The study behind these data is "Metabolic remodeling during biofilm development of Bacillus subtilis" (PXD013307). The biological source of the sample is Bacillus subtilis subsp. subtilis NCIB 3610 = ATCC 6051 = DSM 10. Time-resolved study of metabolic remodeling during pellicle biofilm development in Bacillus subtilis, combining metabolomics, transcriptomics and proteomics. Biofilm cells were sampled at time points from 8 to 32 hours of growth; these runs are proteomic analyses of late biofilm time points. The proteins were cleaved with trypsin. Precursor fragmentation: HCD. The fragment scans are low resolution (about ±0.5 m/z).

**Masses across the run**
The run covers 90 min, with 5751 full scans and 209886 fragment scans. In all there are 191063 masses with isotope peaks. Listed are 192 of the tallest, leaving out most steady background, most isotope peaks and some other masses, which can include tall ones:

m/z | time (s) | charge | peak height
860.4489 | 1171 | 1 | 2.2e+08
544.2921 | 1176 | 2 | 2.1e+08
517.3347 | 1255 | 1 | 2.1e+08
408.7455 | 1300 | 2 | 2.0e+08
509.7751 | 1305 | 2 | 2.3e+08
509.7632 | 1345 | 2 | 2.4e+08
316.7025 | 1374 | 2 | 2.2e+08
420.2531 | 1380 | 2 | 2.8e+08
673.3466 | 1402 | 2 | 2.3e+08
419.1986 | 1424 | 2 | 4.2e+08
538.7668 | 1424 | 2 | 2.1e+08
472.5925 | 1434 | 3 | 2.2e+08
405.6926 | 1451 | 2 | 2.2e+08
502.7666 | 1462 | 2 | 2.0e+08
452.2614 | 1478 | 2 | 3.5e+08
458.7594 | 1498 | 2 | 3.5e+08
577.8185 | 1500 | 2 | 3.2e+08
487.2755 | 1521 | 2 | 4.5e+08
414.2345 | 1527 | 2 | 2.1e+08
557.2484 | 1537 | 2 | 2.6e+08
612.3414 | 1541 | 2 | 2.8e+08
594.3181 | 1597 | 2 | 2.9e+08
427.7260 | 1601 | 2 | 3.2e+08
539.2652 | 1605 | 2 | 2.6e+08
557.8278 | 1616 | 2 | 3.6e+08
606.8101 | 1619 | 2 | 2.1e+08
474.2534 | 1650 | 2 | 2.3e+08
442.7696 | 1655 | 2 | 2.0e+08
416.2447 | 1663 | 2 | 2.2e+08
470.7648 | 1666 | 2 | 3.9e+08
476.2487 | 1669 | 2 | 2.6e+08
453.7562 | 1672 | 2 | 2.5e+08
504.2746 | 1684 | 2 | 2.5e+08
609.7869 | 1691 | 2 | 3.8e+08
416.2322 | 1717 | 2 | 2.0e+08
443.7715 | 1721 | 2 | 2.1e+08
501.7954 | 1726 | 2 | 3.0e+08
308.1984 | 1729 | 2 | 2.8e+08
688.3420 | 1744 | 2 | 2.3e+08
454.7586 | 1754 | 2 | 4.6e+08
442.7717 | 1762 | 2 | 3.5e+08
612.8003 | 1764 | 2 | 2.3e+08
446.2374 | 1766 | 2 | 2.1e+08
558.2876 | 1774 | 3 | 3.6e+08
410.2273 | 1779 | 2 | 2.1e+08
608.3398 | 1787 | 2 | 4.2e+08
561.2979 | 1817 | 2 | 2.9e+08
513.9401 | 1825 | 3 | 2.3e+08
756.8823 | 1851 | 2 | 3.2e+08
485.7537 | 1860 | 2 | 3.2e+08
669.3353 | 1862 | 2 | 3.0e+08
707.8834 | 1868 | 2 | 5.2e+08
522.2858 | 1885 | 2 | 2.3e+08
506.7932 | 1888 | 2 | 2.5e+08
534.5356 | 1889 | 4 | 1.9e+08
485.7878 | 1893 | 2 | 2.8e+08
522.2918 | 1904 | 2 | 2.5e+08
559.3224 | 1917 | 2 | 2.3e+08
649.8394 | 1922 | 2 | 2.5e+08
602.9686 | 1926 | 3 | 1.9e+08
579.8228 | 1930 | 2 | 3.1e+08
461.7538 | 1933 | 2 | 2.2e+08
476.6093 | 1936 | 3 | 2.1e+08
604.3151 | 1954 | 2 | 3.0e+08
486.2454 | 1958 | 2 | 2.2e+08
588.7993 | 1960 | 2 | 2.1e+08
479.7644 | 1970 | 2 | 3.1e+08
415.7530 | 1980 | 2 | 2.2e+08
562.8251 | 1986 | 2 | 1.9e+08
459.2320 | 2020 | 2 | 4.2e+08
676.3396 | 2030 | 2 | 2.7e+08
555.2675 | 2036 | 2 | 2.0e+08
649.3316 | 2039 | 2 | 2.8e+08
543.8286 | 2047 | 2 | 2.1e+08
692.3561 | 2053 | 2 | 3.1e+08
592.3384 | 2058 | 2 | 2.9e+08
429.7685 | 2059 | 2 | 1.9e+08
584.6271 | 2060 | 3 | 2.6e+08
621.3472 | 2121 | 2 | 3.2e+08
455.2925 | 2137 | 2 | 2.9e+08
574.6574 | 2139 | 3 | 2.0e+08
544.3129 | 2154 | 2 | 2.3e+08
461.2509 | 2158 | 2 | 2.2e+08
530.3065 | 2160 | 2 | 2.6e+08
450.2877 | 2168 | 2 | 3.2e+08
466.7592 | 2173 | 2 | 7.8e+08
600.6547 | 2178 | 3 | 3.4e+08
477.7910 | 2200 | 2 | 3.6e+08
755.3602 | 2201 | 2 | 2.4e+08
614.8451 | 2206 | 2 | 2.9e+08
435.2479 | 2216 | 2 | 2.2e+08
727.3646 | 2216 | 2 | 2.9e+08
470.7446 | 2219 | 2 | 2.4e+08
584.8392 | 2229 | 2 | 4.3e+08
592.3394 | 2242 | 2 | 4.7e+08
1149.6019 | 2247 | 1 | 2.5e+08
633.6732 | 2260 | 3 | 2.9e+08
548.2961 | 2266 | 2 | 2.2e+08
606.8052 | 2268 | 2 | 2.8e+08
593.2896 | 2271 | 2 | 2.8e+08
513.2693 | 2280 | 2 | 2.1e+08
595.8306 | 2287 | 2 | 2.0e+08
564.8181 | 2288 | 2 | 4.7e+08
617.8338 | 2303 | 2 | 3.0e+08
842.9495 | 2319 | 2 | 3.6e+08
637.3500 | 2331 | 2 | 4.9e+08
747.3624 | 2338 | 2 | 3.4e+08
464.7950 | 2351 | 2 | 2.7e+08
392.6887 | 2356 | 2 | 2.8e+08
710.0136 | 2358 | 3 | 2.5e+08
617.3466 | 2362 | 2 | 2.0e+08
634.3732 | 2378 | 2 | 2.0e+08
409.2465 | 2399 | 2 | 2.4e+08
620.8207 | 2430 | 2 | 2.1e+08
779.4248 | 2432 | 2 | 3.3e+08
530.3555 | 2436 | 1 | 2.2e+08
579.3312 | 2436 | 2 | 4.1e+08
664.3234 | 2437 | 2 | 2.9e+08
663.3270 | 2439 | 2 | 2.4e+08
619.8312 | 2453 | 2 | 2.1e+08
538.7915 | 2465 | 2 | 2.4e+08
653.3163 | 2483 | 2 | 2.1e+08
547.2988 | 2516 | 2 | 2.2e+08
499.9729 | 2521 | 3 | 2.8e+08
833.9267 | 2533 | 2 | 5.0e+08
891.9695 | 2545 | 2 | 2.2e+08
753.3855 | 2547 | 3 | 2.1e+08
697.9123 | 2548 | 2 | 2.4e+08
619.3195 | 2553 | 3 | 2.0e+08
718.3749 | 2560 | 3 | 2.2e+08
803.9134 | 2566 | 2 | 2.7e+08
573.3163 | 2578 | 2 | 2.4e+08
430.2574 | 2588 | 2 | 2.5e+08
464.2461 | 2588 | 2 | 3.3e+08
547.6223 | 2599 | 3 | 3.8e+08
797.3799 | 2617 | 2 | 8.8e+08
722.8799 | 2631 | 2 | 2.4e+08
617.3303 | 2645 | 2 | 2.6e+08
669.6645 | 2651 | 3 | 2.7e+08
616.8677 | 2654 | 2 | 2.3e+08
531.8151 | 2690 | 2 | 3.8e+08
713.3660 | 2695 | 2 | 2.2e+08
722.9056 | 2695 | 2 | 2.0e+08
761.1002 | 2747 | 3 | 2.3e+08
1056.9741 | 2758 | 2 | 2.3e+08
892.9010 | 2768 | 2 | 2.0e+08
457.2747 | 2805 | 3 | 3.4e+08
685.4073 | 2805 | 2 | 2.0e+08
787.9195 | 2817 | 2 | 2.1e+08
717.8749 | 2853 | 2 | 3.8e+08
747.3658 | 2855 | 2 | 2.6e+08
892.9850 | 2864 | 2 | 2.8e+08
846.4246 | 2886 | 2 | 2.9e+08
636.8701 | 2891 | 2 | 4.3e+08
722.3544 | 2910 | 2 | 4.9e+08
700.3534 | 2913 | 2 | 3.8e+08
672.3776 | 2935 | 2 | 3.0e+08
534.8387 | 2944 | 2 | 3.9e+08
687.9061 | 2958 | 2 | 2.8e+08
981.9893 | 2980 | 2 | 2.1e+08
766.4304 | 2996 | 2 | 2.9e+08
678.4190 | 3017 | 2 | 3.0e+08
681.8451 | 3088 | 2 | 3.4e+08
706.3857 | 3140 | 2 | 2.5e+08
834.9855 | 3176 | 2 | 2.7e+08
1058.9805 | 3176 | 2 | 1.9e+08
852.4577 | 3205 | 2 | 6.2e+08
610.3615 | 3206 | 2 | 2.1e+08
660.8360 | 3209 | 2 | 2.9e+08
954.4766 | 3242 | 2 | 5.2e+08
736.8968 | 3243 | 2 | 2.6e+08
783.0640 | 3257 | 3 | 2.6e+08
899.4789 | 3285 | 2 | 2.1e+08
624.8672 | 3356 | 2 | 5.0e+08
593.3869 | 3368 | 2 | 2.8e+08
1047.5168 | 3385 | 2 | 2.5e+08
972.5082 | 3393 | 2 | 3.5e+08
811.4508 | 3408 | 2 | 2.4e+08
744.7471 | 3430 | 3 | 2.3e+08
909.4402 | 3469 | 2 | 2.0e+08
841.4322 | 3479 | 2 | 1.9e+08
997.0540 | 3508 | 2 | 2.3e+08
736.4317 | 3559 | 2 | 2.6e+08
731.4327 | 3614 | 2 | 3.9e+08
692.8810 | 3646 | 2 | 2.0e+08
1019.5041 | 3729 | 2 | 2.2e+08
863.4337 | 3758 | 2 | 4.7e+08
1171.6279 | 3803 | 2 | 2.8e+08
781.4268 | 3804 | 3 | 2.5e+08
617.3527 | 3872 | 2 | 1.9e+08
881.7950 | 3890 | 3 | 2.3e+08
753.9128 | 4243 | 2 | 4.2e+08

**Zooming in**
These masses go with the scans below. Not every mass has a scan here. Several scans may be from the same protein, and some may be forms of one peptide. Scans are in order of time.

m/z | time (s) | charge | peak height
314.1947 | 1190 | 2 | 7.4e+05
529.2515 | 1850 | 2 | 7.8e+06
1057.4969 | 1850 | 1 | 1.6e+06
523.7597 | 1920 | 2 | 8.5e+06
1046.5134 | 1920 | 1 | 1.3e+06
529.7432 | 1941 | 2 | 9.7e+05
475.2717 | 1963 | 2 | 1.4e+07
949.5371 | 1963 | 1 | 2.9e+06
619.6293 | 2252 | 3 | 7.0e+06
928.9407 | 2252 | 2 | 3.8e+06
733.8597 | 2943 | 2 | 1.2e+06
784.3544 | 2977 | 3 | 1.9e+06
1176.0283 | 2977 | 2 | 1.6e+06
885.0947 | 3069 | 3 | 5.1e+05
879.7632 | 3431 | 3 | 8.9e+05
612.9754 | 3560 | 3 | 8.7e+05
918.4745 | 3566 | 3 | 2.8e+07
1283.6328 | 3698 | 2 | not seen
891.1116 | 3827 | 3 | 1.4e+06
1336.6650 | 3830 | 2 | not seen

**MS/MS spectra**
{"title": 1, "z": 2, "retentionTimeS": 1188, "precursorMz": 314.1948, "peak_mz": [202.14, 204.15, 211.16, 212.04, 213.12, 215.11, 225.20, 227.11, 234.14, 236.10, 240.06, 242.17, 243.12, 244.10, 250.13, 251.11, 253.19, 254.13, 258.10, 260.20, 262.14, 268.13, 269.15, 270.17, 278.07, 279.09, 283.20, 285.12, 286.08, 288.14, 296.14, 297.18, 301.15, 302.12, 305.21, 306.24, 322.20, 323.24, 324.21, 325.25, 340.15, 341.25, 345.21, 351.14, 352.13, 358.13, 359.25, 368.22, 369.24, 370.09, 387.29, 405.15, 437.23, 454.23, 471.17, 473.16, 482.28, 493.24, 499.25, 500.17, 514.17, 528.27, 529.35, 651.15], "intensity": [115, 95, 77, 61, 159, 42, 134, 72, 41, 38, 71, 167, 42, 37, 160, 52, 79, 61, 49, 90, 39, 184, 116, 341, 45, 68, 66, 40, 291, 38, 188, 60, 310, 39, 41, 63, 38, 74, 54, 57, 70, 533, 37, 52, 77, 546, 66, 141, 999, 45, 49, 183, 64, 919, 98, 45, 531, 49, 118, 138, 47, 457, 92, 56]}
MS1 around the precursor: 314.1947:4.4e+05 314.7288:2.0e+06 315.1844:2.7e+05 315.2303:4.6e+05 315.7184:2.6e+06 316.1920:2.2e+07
Labelled peaks: 204.15 = y2; 301.15 = y3; 358.13 = y4; 471.17 = y5; 528.27 = y6; 270.17 = b3; 454.23 = y5-NH3; 242.17 = a3; 359.25 = y4 13C; 529.35 = y6 13C
Hits:
- VGIGPGK [85%]

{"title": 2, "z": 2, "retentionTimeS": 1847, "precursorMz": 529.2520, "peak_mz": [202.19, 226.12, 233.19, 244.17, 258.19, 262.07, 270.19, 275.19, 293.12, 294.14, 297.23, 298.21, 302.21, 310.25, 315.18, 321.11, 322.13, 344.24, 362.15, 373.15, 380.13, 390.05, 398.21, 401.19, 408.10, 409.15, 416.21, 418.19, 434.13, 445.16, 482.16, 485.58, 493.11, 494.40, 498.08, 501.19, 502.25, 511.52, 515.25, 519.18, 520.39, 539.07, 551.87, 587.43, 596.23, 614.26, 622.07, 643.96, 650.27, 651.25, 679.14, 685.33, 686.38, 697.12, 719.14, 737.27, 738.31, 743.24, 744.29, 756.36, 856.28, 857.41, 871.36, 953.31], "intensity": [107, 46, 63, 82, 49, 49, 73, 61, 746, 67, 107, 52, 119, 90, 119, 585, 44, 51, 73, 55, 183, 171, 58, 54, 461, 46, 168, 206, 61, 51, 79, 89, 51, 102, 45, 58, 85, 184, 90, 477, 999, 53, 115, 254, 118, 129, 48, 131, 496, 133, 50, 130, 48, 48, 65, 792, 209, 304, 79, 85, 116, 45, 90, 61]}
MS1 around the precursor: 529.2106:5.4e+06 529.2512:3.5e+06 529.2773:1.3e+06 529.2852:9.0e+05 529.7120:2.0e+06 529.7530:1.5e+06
Labelled peaks: 310.25 = y2; 482.16 = y4; 596.23 = y5; 743.24 = y6; 856.28 = y7; 202.19 = b2; 315.18 = b3; 293.12 = y2-NH3; 408.10 = y3-NH3; 297.23 = b3-H2O; 445.16 = b4-NH3; 520.39 = p-H2O++; 409.15 = y3-NH3 13C; 744.29 = y6 13C; 857.41 = y7 13C
Hits:
- NSIFNGDKY [98%]

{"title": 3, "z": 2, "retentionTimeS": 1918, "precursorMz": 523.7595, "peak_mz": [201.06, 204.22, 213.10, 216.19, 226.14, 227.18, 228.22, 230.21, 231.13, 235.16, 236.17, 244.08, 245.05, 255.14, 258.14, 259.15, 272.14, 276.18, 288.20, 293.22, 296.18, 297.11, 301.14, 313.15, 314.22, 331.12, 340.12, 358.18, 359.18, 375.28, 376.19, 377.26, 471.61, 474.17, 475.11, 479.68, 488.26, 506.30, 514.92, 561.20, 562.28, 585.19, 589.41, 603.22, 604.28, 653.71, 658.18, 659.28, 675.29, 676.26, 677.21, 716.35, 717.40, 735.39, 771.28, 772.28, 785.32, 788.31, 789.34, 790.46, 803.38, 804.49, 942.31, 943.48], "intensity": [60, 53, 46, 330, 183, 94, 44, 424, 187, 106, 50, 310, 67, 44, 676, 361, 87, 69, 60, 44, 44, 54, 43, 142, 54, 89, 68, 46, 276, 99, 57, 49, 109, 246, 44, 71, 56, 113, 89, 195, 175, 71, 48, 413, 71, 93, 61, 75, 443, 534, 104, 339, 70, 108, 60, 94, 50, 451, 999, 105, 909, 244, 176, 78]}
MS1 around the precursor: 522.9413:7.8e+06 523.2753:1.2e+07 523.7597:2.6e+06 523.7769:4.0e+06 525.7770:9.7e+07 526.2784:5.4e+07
Labelled peaks: 288.20 = y2; 359.18 = y3; 474.17 = y4; 603.22 = y5; 716.35 = y6; 803.38 = y7; 244.08 = b2; 331.12 = b3; 585.19 = y5-H2O; 785.32 = y7-H2O; 226.14 = b2-H2O; 313.15 = b3-H2O; 216.19 = a2; 514.92 = p-H2O++; 475.11 = y4 13C; 604.28 = y5 13C; 717.40 = y6 13C; 804.49 = y7 13C
Hits:
- NESLEDALR [98%]

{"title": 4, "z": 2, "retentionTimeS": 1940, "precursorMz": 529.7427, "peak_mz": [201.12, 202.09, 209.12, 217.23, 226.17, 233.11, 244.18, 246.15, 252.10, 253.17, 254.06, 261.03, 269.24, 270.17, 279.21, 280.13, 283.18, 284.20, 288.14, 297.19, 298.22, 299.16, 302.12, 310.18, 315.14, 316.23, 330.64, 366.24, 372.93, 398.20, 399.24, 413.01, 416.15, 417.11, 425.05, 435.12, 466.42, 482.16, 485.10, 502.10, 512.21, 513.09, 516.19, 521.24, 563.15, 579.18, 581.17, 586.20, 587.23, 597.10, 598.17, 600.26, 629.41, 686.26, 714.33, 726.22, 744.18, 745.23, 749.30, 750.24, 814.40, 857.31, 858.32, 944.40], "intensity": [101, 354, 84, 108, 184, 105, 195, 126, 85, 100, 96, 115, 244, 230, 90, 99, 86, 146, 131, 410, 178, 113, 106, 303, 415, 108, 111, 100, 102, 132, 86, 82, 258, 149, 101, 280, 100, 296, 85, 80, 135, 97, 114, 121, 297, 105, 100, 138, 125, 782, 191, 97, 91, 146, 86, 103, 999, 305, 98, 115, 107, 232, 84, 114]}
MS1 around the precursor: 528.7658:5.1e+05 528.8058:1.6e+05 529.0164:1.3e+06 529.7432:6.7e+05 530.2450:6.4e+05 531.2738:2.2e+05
Compared with scan 2, the neutral mass is about 0.98 Da heavier. The peaks in common include that scan's b2, b3, y2 and y4.
Labelled peaks: 310.18 = y2; 425.05 = y3; 482.16 = y4; 597.10 = y5; 744.18 = y6; 857.31 = y7; 944.40 = y8; 202.09 = b2; 315.14 = b3; 749.30 = b7; 297.19 = b3-H2O; 598.17 = y5 13C; 745.23 = y6 13C; 858.32 = y7 13C
Hits:
- NSIFN[Deamidated]GDKY [99%]

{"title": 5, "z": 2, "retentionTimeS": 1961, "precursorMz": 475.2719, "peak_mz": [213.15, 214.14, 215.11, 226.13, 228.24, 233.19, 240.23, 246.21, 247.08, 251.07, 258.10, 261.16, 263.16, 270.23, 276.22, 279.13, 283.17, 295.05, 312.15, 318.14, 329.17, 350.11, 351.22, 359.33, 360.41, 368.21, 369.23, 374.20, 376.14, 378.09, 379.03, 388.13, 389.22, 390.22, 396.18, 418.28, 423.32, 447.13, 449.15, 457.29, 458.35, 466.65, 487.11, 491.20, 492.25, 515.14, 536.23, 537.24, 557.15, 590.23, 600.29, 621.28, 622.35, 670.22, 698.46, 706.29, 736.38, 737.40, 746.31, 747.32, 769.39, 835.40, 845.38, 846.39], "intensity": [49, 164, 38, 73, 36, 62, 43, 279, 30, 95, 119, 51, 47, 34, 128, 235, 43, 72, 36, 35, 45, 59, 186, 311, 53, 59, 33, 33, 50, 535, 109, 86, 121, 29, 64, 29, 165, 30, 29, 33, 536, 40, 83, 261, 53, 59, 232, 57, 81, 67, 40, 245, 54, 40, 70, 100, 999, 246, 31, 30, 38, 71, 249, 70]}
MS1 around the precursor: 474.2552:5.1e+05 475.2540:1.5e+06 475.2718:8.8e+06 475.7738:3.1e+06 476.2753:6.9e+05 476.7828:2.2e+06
Labelled peaks: 246.21 = y2; 359.33 = y3; 458.35 = y4; 621.28 = y5; 736.38 = y6; 418.28 = y7++; 214.14 = b2; 329.17 = b3; 492.25 = b4; 228.24 = y2-H2O; 312.15 = b3-NH3; 360.41 = y3 13C; 622.35 = y5 13C; 737.40 = y6 13C
Hits:
- NVDYVIVK [99%]

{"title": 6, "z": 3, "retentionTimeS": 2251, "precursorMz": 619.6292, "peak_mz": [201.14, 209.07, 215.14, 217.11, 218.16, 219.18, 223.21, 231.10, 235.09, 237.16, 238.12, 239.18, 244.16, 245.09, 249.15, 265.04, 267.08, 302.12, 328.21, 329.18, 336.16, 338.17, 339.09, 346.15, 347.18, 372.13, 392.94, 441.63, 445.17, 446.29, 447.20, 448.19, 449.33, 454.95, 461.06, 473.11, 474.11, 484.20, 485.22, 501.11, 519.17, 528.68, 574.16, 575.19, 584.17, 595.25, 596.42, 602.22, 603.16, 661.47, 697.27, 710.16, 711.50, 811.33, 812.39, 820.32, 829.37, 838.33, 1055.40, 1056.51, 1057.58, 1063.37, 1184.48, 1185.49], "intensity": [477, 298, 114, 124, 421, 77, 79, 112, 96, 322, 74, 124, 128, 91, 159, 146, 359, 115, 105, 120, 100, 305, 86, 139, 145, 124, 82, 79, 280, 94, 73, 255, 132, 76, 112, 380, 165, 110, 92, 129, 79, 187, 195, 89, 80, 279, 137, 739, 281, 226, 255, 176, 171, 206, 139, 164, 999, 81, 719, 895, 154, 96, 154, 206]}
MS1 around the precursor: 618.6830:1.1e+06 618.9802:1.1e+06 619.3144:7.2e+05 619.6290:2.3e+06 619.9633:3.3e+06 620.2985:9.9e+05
Labelled peaks: 218.16 = y2; 347.18 = y3; 448.19 = y4; 595.25 = y5; 710.16 = y6; 811.33 = y7; 1055.40 = y9; 528.68 = y9++; 1184.48 = y10; 661.47 = y11++; 829.37 = y14++; 201.14 = b2; 302.12 = b3; 574.16 = b10++; 329.18 = y3-H2O; 596.42 = y5 13C; 812.39 = y7 13C
Hits:
- TVTYAHEPFTDFTEAK [99%]

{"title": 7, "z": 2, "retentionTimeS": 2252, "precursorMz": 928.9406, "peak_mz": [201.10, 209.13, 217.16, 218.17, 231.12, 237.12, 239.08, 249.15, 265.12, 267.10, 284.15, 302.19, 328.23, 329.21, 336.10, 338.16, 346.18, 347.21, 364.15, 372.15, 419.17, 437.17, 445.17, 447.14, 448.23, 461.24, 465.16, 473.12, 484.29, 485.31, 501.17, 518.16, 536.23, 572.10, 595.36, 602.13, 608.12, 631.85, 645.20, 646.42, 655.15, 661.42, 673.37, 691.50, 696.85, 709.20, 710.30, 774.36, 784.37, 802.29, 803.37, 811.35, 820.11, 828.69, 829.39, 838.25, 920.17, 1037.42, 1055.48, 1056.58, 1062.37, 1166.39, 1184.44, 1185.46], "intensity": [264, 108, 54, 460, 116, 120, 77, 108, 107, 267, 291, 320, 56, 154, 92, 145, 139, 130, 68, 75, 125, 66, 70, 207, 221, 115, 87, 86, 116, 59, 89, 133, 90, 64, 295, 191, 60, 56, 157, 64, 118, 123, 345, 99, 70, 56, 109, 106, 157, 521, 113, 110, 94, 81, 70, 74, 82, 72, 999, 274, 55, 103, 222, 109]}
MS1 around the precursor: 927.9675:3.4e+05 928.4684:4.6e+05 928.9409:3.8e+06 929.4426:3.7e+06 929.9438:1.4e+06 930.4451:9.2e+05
Same neutral mass as scan 6, in a different charge state and at about the same time. The peaks in common include that scan's y3, y4, y5, y6, y7, y9, y10 and y11++.
Labelled peaks: 218.17 = y2; 347.21 = y3; 448.23 = y4; 595.36 = y5; 710.30 = y6; 811.35 = y7; 1055.48 = y9; 1184.44 = y10; 661.42 = y11++; 696.85 = y12++; 201.10 = b2; 302.19 = b3; 465.16 = b4; 536.23 = b5; 673.37 = b6; 802.29 = b7; 631.85 = b11++; 329.21 = y3-H2O; 1037.42 = y9-H2O; 284.15 = b3-H2O; 447.14 = b4-H2O; 784.37 = b7-H2O; 437.17 = a4; 774.36 = a7; 920.17 = p-H2O++; 803.37 = b7 13C; 1056.58 = y9 13C; 1185.46 = y10 13C
Hits:
- TVTYAHEPFTDFTEAK [99%]

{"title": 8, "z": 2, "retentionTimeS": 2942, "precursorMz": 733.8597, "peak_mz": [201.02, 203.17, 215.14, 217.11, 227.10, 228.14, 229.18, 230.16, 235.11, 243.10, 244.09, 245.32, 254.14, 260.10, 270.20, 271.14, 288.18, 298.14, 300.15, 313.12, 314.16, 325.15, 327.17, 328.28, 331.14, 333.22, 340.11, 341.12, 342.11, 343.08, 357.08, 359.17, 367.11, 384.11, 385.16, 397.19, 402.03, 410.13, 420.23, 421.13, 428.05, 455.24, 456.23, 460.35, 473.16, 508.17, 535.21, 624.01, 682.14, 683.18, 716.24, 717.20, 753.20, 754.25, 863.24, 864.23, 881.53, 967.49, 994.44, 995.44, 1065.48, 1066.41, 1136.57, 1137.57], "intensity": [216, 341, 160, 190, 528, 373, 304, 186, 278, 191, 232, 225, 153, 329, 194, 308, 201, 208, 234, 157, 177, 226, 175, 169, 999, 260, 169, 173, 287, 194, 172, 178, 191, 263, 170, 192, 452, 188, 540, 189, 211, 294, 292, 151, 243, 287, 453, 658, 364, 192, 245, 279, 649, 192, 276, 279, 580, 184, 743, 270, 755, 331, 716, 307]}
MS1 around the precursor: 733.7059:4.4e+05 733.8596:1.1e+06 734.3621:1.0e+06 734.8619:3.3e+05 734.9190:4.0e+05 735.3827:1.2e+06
Labelled peaks: 333.22 = y2; 420.23 = y3; 535.21 = y4; 682.14 = y5; 753.20 = y6; 881.53 = y7; 994.44 = y8; 1065.48 = y9; 1136.57 = y10; 203.17 = b2; 331.14 = b3; 402.03 = b4; 473.16 = b5; 313.12 = b3-H2O; 314.16 = b3-NH3; 384.11 = b4-H2O; 455.24 = b5-H2O; 421.13 = y3 13C; 683.18 = y5 13C; 754.25 = y6 13C; 995.44 = y8 13C; 1066.41 = y9 13C; 1137.57 = y10 13C
Hits:
- AMQAALQAFDSWK [99%]

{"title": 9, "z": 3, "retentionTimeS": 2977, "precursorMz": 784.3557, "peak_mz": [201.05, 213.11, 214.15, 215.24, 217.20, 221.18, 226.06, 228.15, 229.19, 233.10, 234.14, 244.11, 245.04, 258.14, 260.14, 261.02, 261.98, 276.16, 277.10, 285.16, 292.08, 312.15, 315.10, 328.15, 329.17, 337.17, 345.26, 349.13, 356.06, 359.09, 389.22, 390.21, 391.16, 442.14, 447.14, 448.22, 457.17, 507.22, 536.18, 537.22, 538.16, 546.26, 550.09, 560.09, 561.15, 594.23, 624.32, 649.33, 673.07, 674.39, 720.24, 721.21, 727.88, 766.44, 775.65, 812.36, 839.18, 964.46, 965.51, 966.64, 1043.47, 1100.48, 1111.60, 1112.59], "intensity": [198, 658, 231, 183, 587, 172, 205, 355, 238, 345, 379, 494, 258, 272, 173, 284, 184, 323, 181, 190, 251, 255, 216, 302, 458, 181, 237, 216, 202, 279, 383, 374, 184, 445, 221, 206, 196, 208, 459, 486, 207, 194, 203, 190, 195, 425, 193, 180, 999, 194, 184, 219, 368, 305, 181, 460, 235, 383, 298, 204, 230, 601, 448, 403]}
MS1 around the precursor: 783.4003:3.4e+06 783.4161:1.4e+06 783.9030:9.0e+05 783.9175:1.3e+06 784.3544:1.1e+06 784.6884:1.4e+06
Labelled peaks: 234.14 = y2; 349.13 = y3; 507.22 = y5; 594.23 = y6; 839.18 = y8; 1043.47 = y10; 1100.48 = y11; 624.32 = y12++; 673.07 = y13++; 447.14 = b5; 560.09 = b6; 674.39 = b14-H2O++
Hits:
- GC[Carbamidomethyl]TGAIVGYQPFGGFNMSGTDSK [99%]

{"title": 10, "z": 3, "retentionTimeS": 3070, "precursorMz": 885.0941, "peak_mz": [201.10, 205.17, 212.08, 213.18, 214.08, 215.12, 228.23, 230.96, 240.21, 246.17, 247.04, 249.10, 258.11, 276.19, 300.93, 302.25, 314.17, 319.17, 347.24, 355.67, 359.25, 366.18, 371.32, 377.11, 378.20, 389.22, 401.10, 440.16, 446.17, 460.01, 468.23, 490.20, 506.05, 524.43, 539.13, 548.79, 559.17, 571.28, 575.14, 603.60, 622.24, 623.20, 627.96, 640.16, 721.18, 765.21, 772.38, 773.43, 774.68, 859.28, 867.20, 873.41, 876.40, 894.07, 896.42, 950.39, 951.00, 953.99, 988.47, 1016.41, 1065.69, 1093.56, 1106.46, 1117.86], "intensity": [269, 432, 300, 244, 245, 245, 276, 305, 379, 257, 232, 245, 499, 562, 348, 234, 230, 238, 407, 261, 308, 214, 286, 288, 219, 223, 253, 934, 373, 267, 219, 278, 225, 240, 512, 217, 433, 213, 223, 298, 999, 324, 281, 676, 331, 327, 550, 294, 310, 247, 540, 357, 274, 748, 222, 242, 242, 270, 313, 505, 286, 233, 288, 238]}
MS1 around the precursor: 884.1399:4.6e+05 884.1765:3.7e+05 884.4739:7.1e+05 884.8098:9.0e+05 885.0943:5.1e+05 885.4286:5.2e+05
Labelled peaks: 389.22 = y3; 490.20 = y4; 772.38 = y7; 859.28 = y8; 988.47 = y9; 765.21 = y14++; 894.07 = y17++; 950.39 = y18++; 1016.41 = y19++; 1065.69 = y20++; 205.17 = b2; 377.11 = b4; 867.20 = b8; 1106.46 = b11-H2O; 896.42 = a9; 258.11 = b3-H2O or y2-H2O; 276.19 = y2 or b3; 773.43 = y7 13C
Hits:
- FGATM[Oxidation]VMIGSLFAGHEESPGQTIEK [95%]

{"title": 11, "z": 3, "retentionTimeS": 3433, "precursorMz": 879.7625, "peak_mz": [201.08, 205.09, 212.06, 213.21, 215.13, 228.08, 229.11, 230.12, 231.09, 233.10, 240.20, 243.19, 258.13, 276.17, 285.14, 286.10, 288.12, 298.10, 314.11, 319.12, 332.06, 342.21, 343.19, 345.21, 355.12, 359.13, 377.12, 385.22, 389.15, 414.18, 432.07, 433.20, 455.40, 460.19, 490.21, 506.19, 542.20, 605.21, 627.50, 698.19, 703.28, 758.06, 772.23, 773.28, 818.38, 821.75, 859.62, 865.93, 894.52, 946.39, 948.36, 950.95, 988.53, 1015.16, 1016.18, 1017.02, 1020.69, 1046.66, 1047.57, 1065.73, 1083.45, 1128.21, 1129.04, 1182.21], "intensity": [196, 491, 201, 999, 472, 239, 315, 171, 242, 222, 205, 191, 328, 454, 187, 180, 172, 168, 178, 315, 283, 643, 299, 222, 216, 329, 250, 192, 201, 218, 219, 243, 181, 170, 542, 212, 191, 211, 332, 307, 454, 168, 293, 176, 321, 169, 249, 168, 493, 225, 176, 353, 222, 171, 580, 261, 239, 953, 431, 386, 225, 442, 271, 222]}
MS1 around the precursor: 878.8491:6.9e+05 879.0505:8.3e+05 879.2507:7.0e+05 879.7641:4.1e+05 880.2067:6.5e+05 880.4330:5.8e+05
Against scan 10, the neutral mass is about 15.99 Da lighter. Shared peaks include that scan's b2, b4, y3, y4, y9, y19++ and y20++.
Labelled peaks: 389.15 = y3; 490.21 = y4; 988.53 = y9; 950.95 = y18++; 1016.18 = y19++; 1065.73 = y20++; 205.09 = b2; 377.12 = b4; 359.13 = b4-H2O; 258.13 = b3-H2O or y2-H2O; 276.17 = y2 or b3
Hits:
- FGATMVMIGSLFAGHEESPGQTIEK [99%]

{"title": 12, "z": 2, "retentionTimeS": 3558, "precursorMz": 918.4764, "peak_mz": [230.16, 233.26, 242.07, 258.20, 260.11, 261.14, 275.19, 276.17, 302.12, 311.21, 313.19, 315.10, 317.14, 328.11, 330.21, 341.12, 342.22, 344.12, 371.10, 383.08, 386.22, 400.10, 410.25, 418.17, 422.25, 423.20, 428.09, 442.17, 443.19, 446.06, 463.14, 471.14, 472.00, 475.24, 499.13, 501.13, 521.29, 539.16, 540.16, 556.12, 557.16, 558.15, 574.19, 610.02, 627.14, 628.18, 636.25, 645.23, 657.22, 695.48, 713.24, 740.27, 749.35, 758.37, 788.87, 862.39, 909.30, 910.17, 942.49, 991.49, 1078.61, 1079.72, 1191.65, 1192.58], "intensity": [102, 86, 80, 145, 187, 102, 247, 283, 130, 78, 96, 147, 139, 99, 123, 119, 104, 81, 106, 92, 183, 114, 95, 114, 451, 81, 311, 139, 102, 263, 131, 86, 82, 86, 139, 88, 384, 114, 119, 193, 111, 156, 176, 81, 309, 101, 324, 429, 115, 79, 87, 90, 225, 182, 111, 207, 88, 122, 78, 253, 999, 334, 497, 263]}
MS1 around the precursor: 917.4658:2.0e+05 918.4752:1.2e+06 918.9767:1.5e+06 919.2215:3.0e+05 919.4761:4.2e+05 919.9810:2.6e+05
Labelled peaks: 275.19 = y2; 422.25 = y3; 521.29 = y4; 636.25 = y5; 749.35 = y6; 862.39 = y7; 991.49 = y8; 1078.61 = y9; 1191.65 = y10; 788.87 = y14++; 260.11 = b3; 317.14 = b4; 446.06 = b5; 574.19 = b6; 645.23 = b7; 758.37 = b8; 242.07 = b3-H2O; 428.09 = b5-H2O; 556.12 = b6-H2O; 627.14 = b7-H2O; 740.27 = b8-H2O; 418.17 = a5; 909.30 = p-H2O++; 423.20 = y3 13C; 1079.72 = y9 13C; 1192.58 = y10 13C
Hits:
- SGDGEQAISELLDVFKK [99%]

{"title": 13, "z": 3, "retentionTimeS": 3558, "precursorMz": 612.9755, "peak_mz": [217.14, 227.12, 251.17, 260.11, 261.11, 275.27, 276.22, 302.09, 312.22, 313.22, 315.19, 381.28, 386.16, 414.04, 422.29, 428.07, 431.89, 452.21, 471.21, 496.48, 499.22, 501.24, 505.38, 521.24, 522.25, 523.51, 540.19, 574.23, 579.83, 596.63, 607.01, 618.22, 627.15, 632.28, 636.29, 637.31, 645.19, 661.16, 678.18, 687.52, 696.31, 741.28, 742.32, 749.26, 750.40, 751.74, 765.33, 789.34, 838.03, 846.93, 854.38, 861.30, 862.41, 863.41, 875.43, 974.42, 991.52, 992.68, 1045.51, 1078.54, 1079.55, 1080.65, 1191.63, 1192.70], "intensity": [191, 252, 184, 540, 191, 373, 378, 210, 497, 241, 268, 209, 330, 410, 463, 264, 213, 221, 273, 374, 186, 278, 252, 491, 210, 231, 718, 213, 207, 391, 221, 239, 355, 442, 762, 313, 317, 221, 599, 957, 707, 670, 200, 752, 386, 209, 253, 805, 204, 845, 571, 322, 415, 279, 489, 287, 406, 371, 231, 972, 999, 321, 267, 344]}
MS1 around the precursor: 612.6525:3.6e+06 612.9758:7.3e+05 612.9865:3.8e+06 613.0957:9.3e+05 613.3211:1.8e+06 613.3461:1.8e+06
Labelled peaks: none
Hits: no peptide assigned

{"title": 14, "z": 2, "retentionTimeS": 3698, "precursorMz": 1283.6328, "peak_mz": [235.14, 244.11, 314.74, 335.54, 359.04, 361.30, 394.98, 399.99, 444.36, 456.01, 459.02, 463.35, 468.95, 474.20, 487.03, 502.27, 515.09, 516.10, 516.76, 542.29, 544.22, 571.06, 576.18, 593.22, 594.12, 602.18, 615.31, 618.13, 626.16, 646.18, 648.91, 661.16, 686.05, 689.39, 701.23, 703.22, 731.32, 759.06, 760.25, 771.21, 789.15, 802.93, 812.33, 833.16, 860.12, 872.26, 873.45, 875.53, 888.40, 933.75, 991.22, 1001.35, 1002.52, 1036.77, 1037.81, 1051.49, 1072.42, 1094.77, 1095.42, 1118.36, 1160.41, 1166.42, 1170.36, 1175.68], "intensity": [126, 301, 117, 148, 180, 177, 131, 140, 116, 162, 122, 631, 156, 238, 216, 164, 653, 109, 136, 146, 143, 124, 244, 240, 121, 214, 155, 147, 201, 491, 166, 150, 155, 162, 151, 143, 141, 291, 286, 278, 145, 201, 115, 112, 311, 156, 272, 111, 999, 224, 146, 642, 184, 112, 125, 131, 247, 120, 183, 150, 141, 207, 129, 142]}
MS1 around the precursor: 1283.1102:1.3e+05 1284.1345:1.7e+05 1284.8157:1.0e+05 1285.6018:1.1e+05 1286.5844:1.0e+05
Labelled peaks: 361.30 = y3; 474.20 = y4; 602.18 = y6; 703.22 = y7; 873.45 = y9; 515.09 = b4; 646.18 = b5; 888.40 = b7; 1001.35 = b8; 1072.42 = b9; 487.03 = a4; 618.13 = a5; 731.32 = a6; 516.10 = b4 13C; 1002.52 = b8 13C
Hits:
- DFDHMLEIANNTEYGLTGALLTK [99%]

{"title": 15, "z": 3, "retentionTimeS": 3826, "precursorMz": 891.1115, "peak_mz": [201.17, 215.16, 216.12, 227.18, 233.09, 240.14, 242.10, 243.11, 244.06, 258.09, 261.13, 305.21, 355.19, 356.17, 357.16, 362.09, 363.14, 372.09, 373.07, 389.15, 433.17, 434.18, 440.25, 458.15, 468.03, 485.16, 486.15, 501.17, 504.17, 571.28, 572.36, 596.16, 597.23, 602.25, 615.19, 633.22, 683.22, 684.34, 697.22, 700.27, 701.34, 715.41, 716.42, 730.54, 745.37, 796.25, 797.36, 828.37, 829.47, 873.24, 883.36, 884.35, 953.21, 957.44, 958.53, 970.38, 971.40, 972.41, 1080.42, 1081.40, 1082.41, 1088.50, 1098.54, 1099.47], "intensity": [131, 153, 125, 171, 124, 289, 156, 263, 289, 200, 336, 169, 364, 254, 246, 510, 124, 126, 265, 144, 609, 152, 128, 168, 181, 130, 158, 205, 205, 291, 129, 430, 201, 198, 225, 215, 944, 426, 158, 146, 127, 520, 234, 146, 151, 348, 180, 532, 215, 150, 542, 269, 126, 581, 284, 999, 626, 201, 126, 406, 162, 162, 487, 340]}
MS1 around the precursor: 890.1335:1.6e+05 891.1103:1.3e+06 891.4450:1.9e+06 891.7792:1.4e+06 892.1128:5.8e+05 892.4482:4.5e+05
Labelled peaks: 305.21 = y3; 362.09 = y4; 433.17 = y5; 596.16 = y6; 683.22 = y7; 796.25 = y8; 883.36 = y9; 970.38 = y10; 1098.54 = y11; 258.09 = b3; 501.17 = b5; 602.25 = b6; 715.41 = b7; 828.37 = b8; 957.44 = b9; 1088.50 = b10; 1080.42 = y11-H2O; 1081.40 = y11-NH3; 240.14 = b3-H2O; 363.14 = y4 13C; 434.18 = y5 13C; 597.23 = y6 13C; 684.34 = y7 13C; 716.42 = b7 13C; 797.36 = y8 13C; 829.47 = b8 13C; 884.35 = y9 13C; 958.53 = b9 13C; 971.40 = y10 13C; 1082.41 = y11-NH3 13C; 1099.47 = y11 13C
Hits:
- GSIKDTLIEMEQDLQSSISYAGGTK [99%]

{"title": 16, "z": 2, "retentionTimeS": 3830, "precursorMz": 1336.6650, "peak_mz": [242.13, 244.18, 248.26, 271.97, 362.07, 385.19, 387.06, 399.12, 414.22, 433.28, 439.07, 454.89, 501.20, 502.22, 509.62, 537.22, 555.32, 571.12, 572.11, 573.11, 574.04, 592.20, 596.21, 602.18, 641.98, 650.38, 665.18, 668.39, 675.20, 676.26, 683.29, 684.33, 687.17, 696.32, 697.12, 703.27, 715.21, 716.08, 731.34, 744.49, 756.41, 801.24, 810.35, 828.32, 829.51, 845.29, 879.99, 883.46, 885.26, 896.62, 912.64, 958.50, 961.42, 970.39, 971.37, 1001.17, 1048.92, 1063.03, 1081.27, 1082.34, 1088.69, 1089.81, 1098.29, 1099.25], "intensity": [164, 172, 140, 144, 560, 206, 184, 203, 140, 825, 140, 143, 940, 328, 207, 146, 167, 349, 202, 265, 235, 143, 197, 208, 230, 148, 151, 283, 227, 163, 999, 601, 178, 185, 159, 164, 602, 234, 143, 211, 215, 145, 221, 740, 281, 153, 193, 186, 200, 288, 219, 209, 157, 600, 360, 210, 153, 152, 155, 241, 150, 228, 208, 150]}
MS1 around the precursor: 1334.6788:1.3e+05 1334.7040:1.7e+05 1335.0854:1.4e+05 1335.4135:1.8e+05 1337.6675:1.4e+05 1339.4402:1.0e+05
Labelled peaks: 248.26 = y2; 362.07 = y4; 433.28 = y5; 596.21 = y6; 683.29 = y7; 883.46 = y9; 970.39 = y10; 1098.29 = y11; 501.20 = b5; 602.18 = b6; 715.21 = b7; 828.32 = b8; 810.35 = b8-H2O; 502.22 = b5 13C; 716.08 = b7 13C; 829.51 = b8 13C; 971.37 = y10 13C; 1099.25 = y11 13C
Hits:
- GSIKDTLIEMEQDLQSSISYAGGTK isolated at M+1 [98%]

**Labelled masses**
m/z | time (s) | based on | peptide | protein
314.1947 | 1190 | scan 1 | VGIGPGK | guaC
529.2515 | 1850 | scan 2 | NSIFNGDKY | guaC
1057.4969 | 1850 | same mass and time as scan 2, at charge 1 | NSIFNGDKY | guaC
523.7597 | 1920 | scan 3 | NESLEDALR | rpsU
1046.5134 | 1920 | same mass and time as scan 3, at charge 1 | NESLEDALR | rpsU
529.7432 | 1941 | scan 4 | NSIFN[Deamidated]GDKY | guaC
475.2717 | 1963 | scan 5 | NVDYVIVK | guaC
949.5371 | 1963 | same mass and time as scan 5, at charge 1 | NVDYVIVK | guaC
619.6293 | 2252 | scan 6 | TVTYAHEPFTDFTEAK | rocA
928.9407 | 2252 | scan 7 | TVTYAHEPFTDFTEAK | rocA
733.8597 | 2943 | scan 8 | AMQAALQAFDSWK | rocA
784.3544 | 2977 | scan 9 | GC[Carbamidomethyl]TGAIVGYQPFGGFNMSGTDSK | rocA
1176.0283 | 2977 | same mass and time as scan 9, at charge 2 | GC[Carbamidomethyl]TGAIVGYQPFGGFNMSGTDSK | rocA
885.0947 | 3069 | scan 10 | FGATM[Oxidation]VMIGSLFAGHEESPGQTIEK | guaC
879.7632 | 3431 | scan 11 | FGATMVMIGSLFAGHEESPGQTIEK | guaC
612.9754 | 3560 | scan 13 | unlabelled | -
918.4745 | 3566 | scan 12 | SGDGEQAISELLDVFKK | csoR
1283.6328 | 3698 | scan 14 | DFDHMLEIANNTEYGLTGALLTK | rocA
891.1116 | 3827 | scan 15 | GSIKDTLIEMEQDLQSSISYAGGTK | guaC
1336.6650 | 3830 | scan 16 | GSIKDTLIEMEQDLQSSISYAGGTK isolated at M+1 | guaC

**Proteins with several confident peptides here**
- Scans 1, 2, 4, 5, 10, 11, 15 and 16: 5 peptides of GMP reductase (guaC, O05269). These scans cover residues 167-173, 222-246, 280-304 and 310-326 of its 326 residues.
- Scans 6, 7, 8, 9 and 14: 4 peptides of 1-pyrroline-5-carboxylate dehydrogenase (rocA, P39634). These scans cover residues 2-17, 78-90, 429-451 and 473-495 of its 515 residues.